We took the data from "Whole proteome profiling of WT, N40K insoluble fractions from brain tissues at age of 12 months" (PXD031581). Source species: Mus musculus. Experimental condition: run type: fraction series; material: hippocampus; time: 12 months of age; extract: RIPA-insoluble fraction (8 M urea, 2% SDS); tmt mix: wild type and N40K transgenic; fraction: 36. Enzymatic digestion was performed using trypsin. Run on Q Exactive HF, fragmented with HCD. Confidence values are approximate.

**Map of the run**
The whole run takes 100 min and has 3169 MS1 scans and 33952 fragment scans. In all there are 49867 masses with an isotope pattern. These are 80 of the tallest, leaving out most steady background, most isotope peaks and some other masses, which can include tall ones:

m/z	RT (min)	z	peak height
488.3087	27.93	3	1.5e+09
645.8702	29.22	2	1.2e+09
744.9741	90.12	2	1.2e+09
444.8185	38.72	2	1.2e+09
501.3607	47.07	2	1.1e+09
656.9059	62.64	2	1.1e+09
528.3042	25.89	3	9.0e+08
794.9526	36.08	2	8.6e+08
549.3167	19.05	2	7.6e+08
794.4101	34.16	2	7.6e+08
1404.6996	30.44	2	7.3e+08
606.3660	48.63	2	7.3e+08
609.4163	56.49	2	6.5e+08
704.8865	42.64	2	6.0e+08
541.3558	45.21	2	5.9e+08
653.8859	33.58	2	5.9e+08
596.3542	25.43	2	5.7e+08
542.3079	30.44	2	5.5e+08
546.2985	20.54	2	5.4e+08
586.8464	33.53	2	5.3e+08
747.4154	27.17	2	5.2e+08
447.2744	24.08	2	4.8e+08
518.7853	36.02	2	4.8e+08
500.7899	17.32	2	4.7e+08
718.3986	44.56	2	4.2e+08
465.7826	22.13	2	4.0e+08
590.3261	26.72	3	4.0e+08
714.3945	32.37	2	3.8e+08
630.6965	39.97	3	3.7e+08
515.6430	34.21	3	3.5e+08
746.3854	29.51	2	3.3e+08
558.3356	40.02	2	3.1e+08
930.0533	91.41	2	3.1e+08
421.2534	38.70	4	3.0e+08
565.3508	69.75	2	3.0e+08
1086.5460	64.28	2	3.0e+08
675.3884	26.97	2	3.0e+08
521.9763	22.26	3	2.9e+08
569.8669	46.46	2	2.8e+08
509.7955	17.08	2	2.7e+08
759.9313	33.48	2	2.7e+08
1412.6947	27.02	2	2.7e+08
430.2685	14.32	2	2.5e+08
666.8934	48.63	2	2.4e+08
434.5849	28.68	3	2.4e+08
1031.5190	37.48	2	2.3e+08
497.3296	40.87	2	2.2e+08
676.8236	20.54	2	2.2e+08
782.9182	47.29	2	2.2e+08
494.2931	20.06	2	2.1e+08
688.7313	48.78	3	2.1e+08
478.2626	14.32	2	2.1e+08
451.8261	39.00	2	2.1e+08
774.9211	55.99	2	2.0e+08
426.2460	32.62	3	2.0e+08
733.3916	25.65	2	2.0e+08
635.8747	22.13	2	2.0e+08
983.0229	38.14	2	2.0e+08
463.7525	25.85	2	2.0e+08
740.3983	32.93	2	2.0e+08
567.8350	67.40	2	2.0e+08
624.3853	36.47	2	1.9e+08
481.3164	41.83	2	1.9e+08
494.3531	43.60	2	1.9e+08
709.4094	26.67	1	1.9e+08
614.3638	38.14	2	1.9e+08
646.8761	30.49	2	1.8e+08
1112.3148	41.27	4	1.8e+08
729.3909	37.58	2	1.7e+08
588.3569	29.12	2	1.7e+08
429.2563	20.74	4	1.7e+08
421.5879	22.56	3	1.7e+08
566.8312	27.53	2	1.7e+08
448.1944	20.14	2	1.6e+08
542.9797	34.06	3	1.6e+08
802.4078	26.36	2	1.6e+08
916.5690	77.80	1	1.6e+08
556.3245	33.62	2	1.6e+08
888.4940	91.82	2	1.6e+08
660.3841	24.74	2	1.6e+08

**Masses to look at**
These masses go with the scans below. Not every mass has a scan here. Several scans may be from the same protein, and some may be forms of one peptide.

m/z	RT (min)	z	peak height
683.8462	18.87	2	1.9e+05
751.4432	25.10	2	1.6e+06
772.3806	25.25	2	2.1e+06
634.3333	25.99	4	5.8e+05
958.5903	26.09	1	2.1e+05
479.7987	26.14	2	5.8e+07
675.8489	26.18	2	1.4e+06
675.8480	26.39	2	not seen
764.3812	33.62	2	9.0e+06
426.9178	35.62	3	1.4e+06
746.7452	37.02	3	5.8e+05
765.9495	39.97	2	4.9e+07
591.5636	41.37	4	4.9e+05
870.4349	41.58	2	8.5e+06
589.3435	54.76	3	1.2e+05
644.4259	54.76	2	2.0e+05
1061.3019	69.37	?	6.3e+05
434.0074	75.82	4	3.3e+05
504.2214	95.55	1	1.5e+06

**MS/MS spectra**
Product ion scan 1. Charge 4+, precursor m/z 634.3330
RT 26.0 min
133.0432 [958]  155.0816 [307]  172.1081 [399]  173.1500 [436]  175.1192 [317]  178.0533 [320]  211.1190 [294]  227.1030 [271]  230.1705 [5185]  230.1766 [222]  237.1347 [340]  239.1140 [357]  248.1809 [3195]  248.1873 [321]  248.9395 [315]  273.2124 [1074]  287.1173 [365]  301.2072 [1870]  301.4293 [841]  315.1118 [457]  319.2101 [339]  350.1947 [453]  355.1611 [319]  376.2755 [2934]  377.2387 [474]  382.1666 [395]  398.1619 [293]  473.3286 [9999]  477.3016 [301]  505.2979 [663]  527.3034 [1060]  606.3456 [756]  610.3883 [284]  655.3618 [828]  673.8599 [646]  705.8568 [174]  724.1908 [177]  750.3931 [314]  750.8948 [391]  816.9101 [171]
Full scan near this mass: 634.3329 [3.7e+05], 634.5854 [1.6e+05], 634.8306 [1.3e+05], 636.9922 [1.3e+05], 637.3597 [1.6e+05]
Peptide candidates:
#1 (tmt)-APEQPRPMQEP(ox)GC(cam)VTHPK(tmt) with an M+1 precursor, 60%
#2 (tmt)-APEQPRPM(ox)QEPGC(cam)VTHPK(tmt) with an M+1 precursor, 15%
The site of the modification is ambiguous.
From: 5-azacytidine induced gene 1 (Cep131, B1AXI9), if the peptide is right
Identified fragments (first sequence):
y2: 473.3286
tag ion: 230.1705
y1: 376.2755
b1: 301.2072
a1: 273.2124
b3: 527.3034
immonium C(cam): 133.0432
b4: 655.3618
TH internal: 239.1140
PEQ internal: 355.1611
TH-CO internal: 211.1190
y3: 610.3883
PE internal: 227.1030

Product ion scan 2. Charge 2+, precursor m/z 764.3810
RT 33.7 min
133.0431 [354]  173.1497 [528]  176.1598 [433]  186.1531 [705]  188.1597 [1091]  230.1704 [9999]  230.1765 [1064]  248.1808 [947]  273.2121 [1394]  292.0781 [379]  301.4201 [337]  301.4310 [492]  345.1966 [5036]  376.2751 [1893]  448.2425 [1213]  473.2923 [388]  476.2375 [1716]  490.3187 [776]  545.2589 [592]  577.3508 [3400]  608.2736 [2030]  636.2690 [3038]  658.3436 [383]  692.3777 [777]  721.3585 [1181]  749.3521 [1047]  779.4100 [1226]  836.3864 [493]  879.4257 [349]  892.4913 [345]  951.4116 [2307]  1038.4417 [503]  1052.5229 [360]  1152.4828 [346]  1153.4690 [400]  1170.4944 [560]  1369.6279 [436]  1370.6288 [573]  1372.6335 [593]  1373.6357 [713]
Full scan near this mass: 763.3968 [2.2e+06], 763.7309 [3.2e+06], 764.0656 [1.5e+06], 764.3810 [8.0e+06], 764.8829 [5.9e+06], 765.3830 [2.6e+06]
Peptide candidates:
#1 (tmt)-DMC(cam)LSDSNK(tmt), 99%
From: Synaptic vesicle glycoprotein 2A (Sv2a, Q9JIS5)
Identified fragments:
tag ion: 230.1704
b1: 345.1966
y3: 577.3508
b3: 636.2690
b6: 951.4116
a3: 608.2736
y1: 376.2751
b2: 476.2375
y5: 779.4100
a2: 448.2425
a4: 721.3585
b4: 749.3521
y4: 692.3777
y2: 490.3187
b7: 1038.4417
b5: 836.3864
y2-NH3: 473.2923
MC(cam) internal: 292.0781
y7: 1052.5229
immonium C(cam): 133.0431
b8: 1152.4828
y6: 892.4913

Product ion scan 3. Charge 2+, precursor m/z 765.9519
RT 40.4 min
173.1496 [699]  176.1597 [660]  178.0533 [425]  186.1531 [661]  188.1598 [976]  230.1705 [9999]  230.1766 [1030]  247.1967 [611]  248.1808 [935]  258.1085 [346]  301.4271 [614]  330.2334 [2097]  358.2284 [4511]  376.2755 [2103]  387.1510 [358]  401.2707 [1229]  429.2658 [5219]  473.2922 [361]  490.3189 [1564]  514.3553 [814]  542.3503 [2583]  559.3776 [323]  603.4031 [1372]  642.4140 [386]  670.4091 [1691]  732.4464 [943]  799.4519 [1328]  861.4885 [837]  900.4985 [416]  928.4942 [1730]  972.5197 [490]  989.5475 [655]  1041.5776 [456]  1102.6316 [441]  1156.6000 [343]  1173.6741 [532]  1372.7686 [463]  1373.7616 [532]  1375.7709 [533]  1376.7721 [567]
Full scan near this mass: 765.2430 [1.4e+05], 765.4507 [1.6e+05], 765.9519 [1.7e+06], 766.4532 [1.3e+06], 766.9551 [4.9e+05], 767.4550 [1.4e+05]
Peptide candidates:
#1 (tmt)-QAIQEELNK(tmt), 99%
From: Serine/threonine-protein kinase MRCK alpha (Cdc42bpa, Q3UU96)
Identified fragments:
tag ion: 230.1705
b2: 429.2658
b1: 358.2284
b3: 542.3503
y1: 376.2755
a1: 330.2334
b6: 928.4942
b4: 670.4091
y2: 490.3189
y3: 603.4031
b5: 799.4519
a2: 401.2707
y4: 732.4464
y5: 861.4885
a3: 514.3553
y6: 989.5475
y8: 1173.6741
y6-NH3: 972.5197
b7: 1041.5776
y7: 1102.6316
a6: 900.4985
a4: 642.4140
y2-NH3: 473.2922
QEE internal: 387.1510
QE internal: 258.1085

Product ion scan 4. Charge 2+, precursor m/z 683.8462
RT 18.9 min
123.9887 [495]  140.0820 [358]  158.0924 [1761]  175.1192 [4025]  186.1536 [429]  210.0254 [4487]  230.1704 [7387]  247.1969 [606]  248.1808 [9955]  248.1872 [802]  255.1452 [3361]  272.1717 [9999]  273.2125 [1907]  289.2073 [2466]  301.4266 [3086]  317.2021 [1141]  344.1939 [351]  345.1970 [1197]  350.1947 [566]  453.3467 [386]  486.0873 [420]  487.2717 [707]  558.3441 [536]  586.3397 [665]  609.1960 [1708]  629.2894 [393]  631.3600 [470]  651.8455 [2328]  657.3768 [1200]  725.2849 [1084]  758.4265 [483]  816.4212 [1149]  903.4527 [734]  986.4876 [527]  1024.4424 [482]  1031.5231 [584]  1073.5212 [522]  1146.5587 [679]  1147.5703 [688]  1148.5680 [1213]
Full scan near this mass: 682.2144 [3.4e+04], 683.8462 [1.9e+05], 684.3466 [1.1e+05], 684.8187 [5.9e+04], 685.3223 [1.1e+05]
Peptide candidates:
#1 (tmt)-SM(ox)SVATGSEPR, 99%
From: 5-azacytidine induced gene 1 (Cep131, B1AXI9)
Identified fragments:
y2: 272.1717
tag ion: 230.1704
y1: 175.1192
y2-NH3: 255.1452
a1: 289.2073
precursor-CH4SO^2+: 651.8455
y1-NH3: 158.0924
b5-CH4SO: 657.3768
y8: 816.4212
b1: 317.2021
y9: 903.4527
b3-CH4SO: 487.2717
b4-CH4SO: 586.3397
b9-CH4SO: 1031.5231
y10-CH4SO: 986.4876
b6-CH4SO: 758.4265
y6-NH3: 629.2894

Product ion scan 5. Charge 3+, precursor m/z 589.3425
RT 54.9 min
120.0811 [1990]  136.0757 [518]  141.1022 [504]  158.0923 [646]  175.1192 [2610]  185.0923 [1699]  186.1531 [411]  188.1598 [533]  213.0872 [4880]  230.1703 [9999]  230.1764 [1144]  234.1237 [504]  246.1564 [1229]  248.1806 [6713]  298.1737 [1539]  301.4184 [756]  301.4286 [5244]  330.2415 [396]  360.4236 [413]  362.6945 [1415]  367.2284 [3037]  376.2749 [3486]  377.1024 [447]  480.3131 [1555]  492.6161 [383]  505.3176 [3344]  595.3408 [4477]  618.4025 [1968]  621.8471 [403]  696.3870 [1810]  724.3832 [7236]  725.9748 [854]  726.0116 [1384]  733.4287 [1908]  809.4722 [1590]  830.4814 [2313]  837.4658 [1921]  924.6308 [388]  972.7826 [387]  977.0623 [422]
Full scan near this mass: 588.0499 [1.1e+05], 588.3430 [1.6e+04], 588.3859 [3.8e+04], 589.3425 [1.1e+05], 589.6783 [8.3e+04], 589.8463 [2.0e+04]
Peptide candidates:
#1 (tmt)-HIDEIVPDIEK(tmt), 99%
From: Interferon-induced very large GTPase 1 (Gvin1, Q80SU7)
Identified fragments:
tag ion: 230.1703
b4: 724.3832
PD internal: 213.0872
b3: 595.3408
y1: 376.2749
y2: 505.3176
b1: 367.2284
y5: 830.4814
y3: 618.4025
b5: 837.4658
y4: 733.4287
a4: 696.3870
PD-CO internal: 185.0923
a5: 809.4722
b2: 480.3131
b3^2+: 298.1737
b4^2+: 362.6945

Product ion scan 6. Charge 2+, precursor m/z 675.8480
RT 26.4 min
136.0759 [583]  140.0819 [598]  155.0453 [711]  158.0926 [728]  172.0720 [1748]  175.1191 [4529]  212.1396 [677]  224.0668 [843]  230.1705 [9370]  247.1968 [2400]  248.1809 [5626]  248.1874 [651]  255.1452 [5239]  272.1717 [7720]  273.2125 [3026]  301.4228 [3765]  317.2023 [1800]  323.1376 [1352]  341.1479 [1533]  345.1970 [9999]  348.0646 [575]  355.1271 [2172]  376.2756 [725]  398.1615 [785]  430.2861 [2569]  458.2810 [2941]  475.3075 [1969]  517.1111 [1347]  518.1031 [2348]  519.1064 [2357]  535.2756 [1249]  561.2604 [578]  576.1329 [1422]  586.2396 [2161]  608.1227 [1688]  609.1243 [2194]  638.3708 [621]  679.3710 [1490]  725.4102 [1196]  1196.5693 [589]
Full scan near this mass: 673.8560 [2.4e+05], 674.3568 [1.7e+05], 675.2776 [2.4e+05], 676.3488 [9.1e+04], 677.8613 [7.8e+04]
Compared with scan 4, this peptide measures about 16.00 Da lighter. Shared peaks include that scan's b1, y1 and y2.
Peptide candidates:
#1 (tmt)-SMSVATGSEPR, 90%
From: 5-azacytidine induced gene 1 (Cep131, B1AXI9)
Identified fragments:
tag ion: 230.1705
y2: 272.1717
y2-NH3: 255.1452
y1: 175.1191
b1: 317.2023
b3: 535.2756
y1-NH3: 158.0926

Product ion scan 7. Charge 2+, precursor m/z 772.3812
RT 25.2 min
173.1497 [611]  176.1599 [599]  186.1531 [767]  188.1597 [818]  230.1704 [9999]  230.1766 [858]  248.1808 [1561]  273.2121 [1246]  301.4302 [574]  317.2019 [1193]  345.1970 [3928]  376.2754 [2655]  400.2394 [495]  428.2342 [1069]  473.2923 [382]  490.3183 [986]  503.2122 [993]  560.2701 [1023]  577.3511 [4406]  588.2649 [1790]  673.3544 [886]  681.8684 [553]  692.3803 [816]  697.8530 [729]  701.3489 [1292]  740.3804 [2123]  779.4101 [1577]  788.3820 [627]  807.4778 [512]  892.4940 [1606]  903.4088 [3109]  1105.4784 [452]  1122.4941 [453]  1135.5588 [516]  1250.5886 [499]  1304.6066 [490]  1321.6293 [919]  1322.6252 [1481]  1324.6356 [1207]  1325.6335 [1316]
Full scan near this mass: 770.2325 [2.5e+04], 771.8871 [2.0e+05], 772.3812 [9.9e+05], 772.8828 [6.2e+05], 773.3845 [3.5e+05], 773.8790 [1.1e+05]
Relative to scan 2, the neutral mass is about 16.00 Da heavier. The peaks in common include scan 2's b1, y1, y2, y3, y4, y5 and y6.
Peptide candidates:
#1 (tmt)-DM(ox)C(cam)LSDSNK(tmt), 99%
From: Synaptic vesicle glycoprotein 2A (Sv2a, Q9JIS5)
Identified fragments:
tag ion: 230.1704
y3: 577.3511
b1: 345.1970
b6-CH4SO: 903.4088
y1: 376.2754
precursor-CH4SO^2+: 740.3804
b3-CH4SO: 588.2649
y6: 892.4940
y5: 779.4101
b4-CH4SO: 701.3489
a1: 317.2019
b2-CH4SO: 428.2342
y2: 490.3183
y4: 692.3803
b5-CH4SO: 788.3820
y8-CH4SO: 1135.5588
y2-NH3: 473.2923

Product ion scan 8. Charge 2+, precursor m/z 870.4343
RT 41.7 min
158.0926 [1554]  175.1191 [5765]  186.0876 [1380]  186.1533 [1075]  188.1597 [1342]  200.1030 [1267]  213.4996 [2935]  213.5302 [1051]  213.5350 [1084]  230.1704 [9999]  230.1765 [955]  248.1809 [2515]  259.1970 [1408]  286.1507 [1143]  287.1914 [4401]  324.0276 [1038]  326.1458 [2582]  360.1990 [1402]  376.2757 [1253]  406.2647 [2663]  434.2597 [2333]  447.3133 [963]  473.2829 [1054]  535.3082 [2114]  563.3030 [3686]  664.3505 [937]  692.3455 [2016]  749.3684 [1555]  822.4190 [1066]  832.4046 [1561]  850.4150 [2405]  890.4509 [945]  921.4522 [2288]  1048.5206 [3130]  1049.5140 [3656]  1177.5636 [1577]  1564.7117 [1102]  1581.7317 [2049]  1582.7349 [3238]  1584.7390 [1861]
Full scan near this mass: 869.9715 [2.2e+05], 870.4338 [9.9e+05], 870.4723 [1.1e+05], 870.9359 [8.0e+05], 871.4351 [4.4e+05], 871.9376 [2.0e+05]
Peptide candidates:
#1 (tmt)-GFEEGTAQMSLGQR, 99%
From: Peptidyl-prolyl cis-trans isomerase FKBP1B (Fkbp1b, Q9Z2I2)
Identified fragments:
tag ion: 230.1704
y1: 175.1191
b1: 287.1914
b3: 563.3030
b8: 1049.5140
y10: 1048.5206
a2: 406.2647
b6: 850.4150
b2: 434.2597
b7: 921.4522
a3: 535.3082
b4: 692.3455
y11: 1177.5636
b6-H2O: 832.4046
b5: 749.3684
y1-NH3: 158.0926
a1: 259.1970
y3: 360.1990
GQ internal: 186.0876
AQ internal: 200.1030
y2-NH3: 286.1507
a6: 822.4190
y4: 473.2829
y8: 890.4509
a4: 664.3505

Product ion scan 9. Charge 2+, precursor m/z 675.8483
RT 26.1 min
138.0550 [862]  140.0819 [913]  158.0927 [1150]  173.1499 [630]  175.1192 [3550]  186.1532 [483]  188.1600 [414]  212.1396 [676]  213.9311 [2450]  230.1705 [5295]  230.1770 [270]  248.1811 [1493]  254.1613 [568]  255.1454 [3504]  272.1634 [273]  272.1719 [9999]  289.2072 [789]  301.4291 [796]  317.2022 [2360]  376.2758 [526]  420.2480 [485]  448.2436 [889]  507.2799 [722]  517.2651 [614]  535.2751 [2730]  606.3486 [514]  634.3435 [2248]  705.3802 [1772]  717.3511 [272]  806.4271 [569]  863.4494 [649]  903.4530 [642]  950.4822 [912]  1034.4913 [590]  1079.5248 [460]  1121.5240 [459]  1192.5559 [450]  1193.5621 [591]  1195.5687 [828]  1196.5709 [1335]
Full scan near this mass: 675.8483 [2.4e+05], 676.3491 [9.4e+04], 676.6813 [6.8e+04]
The same precursor as scan 6 and at about the same time. Recurring here: scan 6's b1, b3, y1 and y2.
Peptide candidates:
#1 (tmt)-SMSVATGSEPR, 99%
From: 5-azacytidine induced gene 1 (Cep131, B1AXI9)
Identified fragments:
y2: 272.1719
tag ion: 230.1705
y1: 175.1192
y2-NH3: 255.1454
b3: 535.2751
b1: 317.2022
b4: 634.3435
b5: 705.3802
y1-NH3: 158.0927
b8: 950.4822
b2: 448.2436
a1: 289.2072
a3: 507.2799
b7: 863.4494
y9: 903.4530
b3-H2O: 517.2651
y10: 1034.4913
b6: 806.4271
y2-H2O: 254.1613
a4: 606.3486
a2: 420.2480
b9: 1079.5248
y7: 717.3511

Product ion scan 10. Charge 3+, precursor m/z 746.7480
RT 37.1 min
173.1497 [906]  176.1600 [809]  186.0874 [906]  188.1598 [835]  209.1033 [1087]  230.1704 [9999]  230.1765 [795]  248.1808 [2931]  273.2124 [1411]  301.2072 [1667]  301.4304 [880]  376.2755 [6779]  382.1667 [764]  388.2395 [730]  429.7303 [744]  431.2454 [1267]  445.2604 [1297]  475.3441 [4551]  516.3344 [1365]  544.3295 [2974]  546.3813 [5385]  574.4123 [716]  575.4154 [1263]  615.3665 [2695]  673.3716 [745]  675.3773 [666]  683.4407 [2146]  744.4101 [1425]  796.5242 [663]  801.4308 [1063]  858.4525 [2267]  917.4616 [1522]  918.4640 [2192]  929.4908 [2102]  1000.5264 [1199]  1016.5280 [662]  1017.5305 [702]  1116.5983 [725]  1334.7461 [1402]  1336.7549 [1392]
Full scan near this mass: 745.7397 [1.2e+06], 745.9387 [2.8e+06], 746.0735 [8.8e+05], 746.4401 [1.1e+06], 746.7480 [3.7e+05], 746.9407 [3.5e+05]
Peptide candidates:
#1 (tmt)-SNIAEGGAAGQGAELHAVK(tmt), 99%
From: Predicted gene, 51400 (Fkbp2, A0A494BAX7)
Identified fragments:
tag ion: 230.1704
y1: 376.2755
y3: 546.3813
y2: 475.3441
b3: 544.3295
b4: 615.3665
b7: 858.4525
y4: 683.4407
b8: 929.4908
b5: 744.4101
a3: 516.3344
b2: 431.2454
b9: 1000.5264
HA internal: 209.1033
b6: 801.4308
GQ internal: 186.0874
y5: 796.5242

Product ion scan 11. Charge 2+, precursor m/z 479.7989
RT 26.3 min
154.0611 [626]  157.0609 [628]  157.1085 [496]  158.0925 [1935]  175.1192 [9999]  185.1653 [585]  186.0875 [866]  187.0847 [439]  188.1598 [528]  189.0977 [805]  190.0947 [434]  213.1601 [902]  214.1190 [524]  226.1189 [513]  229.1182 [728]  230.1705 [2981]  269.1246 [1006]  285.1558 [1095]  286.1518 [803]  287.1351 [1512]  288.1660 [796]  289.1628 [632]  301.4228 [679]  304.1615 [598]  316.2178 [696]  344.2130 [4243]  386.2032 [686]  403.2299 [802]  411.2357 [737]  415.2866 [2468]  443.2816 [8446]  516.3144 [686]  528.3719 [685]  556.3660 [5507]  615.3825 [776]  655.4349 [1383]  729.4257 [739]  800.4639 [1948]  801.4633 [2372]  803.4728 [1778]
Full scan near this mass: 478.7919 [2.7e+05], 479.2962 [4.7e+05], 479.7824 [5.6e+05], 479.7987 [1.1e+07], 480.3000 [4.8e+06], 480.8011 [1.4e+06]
Peptide candidates:
#1 (tmt)-GGVLVER, 98%
From: Prefoldin subunit 2 (Pfdn2, O70591)
Identified fragments:
y1: 175.1192
b3: 443.2816
b4: 556.3660
b2: 344.2130
tag ion: 230.1705
a3: 415.2866
y1-NH3: 158.0925
y2-NH3: 287.1351
b5: 655.4349
VL internal: 213.1601
y2-H2O: 286.1518
y3: 403.2299
y5: 615.3825
VE internal: 229.1182
a2: 316.2178
y3-NH3: 386.2032
y4: 516.3144
a4: 528.3719
y2: 304.1615
VL-CO internal: 185.1653
y1-H2O: 157.1085

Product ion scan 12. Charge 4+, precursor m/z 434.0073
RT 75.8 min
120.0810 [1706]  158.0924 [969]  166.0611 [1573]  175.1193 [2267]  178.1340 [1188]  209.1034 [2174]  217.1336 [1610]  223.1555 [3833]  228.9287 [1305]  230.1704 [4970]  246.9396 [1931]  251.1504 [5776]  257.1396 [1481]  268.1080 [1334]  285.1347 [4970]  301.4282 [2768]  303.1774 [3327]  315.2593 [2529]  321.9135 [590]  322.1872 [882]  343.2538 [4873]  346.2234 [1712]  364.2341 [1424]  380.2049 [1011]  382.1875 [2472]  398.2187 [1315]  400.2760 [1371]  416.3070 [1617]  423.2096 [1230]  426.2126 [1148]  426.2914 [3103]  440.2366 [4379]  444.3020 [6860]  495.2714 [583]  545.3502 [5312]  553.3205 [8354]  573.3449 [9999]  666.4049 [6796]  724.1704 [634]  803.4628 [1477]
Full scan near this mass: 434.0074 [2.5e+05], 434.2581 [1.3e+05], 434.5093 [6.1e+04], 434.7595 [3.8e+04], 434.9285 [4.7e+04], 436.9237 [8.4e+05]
Peptide candidates:
#1 (tmt)-LTELPFHLLHAGR, 99%
From: NACHT domain- and WD repeat-containing protein 1 (Nwd1, A6H603)
Identified fragments:
b3: 573.3449
y5: 553.3205
b2: 444.3020
y6: 666.4049
HL internal: 251.1504
a3: 545.3502
tag ion: 230.1704
FH internal: 285.1347
b1: 343.2538
y4: 440.2366
HL-CO internal: 223.1555
y3: 303.1774
b2-H2O: 426.2914
a1: 315.2593
PFH internal: 382.1875
y1: 175.1193
HA internal: 209.1034
immonium F: 120.0810
a2: 416.3070
FH-CO internal: 257.1396
y7: 803.4628
HLL internal: 364.2341
FHL internal: 398.2187
y4-NH3: 423.2096
y1-NH3: 158.0924
LHA internal: 322.1872
LPFH internal: 495.2714

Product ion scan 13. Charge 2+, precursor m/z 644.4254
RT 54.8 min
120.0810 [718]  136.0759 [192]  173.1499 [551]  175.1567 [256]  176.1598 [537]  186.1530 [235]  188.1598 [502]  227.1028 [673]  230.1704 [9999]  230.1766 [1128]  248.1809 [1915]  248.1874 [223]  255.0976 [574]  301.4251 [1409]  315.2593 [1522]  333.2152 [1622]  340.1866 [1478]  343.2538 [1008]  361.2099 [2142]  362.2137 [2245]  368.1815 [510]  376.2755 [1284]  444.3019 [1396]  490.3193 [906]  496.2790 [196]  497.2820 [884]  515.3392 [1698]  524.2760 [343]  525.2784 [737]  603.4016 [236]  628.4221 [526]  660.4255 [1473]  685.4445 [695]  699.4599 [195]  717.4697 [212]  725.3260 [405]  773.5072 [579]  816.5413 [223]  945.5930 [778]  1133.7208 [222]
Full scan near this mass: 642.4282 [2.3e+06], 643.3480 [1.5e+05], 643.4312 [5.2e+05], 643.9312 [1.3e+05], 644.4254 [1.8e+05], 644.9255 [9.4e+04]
Peptide candidates:
#1 (tmt)-ITAIGLGGK(tmt), 99%
From: Ankyrin repeat and SAM domain-containing protein 3 (Anks3, Q9CZK6)
Identified fragments:
tag ion: 230.1704
b3: 515.3392
a1: 315.2593
y5: 660.4255
b2: 444.3019
y1: 376.2755
b1: 343.2538
y3: 490.3193
y8: 945.5930
b5: 685.4445
y6: 773.5072
b4: 628.4221
y4: 603.4016

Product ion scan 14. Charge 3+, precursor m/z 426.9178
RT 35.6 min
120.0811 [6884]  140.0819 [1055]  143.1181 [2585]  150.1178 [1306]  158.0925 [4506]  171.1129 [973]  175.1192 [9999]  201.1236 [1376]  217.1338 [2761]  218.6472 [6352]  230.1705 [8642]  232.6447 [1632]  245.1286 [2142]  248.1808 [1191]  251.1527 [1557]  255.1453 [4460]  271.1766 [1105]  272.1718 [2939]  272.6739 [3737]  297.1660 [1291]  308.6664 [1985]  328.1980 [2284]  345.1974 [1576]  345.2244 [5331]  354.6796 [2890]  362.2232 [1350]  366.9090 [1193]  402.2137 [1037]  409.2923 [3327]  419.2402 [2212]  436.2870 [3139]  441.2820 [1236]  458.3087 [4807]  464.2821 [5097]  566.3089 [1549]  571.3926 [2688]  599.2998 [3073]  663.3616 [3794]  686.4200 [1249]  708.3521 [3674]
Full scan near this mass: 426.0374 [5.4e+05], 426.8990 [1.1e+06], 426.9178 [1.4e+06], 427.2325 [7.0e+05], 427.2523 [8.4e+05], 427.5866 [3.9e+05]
Peptide candidates:
#1 (tmt)-PHEDIIGIR, 99%
From: Phosphatidylinositide phosphatase SAC2 (Inpp5f, Q8CDA1)
Identified fragments:
y1: 175.1192
tag ion: 230.1705
y3: 345.2244
b2: 464.2821
y4: 458.3087
y1-NH3: 158.0925
b4: 708.3521
a2: 436.2870
b4^2+: 354.6796
y5: 571.3926
IG-CO internal: 143.1181
y3-NH3: 328.1980
b2^2+: 232.6447
b3^2+: 297.1660
y6: 686.4200
y4-NH3: 441.2820
y2-NH3: 271.1766
b5-H2O^2+: 402.2137
IG internal: 171.1129

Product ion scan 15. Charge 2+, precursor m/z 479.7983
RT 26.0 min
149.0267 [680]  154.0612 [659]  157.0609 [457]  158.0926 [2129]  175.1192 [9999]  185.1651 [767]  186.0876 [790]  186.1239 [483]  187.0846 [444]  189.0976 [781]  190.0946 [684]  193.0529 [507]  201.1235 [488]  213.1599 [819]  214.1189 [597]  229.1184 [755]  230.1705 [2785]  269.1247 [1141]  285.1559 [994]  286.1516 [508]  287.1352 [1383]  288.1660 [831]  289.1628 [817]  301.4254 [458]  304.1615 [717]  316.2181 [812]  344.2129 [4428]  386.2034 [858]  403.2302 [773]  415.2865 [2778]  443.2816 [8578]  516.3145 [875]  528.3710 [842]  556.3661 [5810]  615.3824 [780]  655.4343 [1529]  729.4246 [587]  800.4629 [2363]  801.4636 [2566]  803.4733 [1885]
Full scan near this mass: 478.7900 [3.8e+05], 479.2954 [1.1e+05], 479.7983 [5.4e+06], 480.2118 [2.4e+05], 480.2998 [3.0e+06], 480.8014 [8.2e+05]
Same precursor as scan 11 and at about the same time. The peaks in common include that scan's b3, b4, b5, y1, y2, y3, y4 and y5.
Peptide candidates:
#1 (tmt)-GGVLVER, 98%
From: Prefoldin subunit 2 (Pfdn2, O70591)
Identified fragments:
y1: 175.1192
b3: 443.2816
b4: 556.3661
b2: 344.2129
tag ion: 230.1705
a3: 415.2865
y1-NH3: 158.0926
b5: 655.4343
y2-NH3: 287.1352
y4: 516.3145
y3-NH3: 386.2034
a4: 528.3710
VL internal: 213.1599
a2: 316.2181
y5: 615.3824
y3: 403.2302
VL-CO internal: 185.1651
VE internal: 229.1184
y2: 304.1615
y2-H2O: 286.1516
VE-CO internal: 201.1235

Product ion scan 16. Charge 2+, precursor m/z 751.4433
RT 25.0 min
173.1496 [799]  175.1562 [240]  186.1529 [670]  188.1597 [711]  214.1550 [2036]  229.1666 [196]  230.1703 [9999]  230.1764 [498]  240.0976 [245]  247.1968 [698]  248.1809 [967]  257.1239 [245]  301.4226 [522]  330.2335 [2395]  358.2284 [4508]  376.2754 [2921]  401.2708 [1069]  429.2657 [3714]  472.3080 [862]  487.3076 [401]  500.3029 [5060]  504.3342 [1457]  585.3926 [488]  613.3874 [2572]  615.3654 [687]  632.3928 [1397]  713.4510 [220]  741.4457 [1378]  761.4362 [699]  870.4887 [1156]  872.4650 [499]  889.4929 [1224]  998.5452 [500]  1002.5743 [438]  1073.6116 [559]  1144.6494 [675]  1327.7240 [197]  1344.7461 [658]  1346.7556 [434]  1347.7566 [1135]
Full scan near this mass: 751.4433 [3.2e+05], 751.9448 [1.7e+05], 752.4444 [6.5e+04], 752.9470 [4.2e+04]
Peptide candidates:
#1 (tmt)-QAAIQEQQK(tmt), 99%
From: 5-azacytidine induced gene 1 (Cep131, B1AXI9)
Identified fragments:
tag ion: 230.1703
b3: 500.3029
b1: 358.2284
b2: 429.2657
y1: 376.2754
b4: 613.3874
a1: 330.2335
y2: 504.3342
y3: 632.3928
b5: 741.4457
y5: 889.4929
b6: 870.4887
a2: 401.2708
a3: 472.3080
y4: 761.4362
y3-NH3: 615.3654
y8: 1144.6494
y7: 1073.6116
b7: 998.5452
y5-NH3: 872.4650
a4: 585.3926
y6: 1002.5743
y2-NH3: 487.3076
QQ internal: 257.1239
a5: 713.4510

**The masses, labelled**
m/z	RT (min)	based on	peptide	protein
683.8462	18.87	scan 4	(tmt)-SM(ox)SVATGSEPR	Cep131
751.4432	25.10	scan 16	(tmt)-QAAIQEQQK(tmt)	Cep131
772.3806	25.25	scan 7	(tmt)-DM(ox)C(cam)LSDSNK(tmt)	Sv2a
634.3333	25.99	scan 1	(tmt)-APEQPRPMQEP(ox)GC(cam)VTHPK(tmt) with an M+1 precursor (uncertain)	Cep131, if the peptide is right
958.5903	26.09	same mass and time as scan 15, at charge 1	(tmt)-GGVLVER	Pfdn2
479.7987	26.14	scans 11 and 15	(tmt)-GGVLVER	Pfdn2
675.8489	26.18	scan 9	(tmt)-SMSVATGSEPR	Cep131
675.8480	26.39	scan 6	(tmt)-SMSVATGSEPR	Cep131
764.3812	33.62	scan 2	(tmt)-DMC(cam)LSDSNK(tmt)	Sv2a
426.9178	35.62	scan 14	(tmt)-PHEDIIGIR	Inpp5f
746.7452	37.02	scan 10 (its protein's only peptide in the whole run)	(tmt)-SNIAEGGAAGQGAELHAVK(tmt)	Fkbp2 (rests on one peptide)
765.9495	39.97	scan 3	(tmt)-QAIQEELNK(tmt)	Cdc42bpa
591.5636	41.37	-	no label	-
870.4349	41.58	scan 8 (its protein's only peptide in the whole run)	(tmt)-GFEEGTAQMSLGQR	Fkbp1b (rests on one peptide)
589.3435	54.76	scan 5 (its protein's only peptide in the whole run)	(tmt)-HIDEIVPDIEK(tmt)	Gvin1 (rests on one peptide)
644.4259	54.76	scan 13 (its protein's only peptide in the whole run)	(tmt)-ITAIGLGGK(tmt)	Anks3 (rests on one peptide)
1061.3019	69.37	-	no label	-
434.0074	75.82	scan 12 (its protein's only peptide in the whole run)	(tmt)-LTELPFHLLHAGR	Nwd1 (rests on one peptide)
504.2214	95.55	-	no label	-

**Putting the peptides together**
- Scans 4, 6, 9 and 16: 2 peptides of 5-azacytidine induced gene 1 (Cep131, B1AXI9). These scans cover residues 45-55 and 331-339 of its 1059 residues. Scan 1 may belong here too.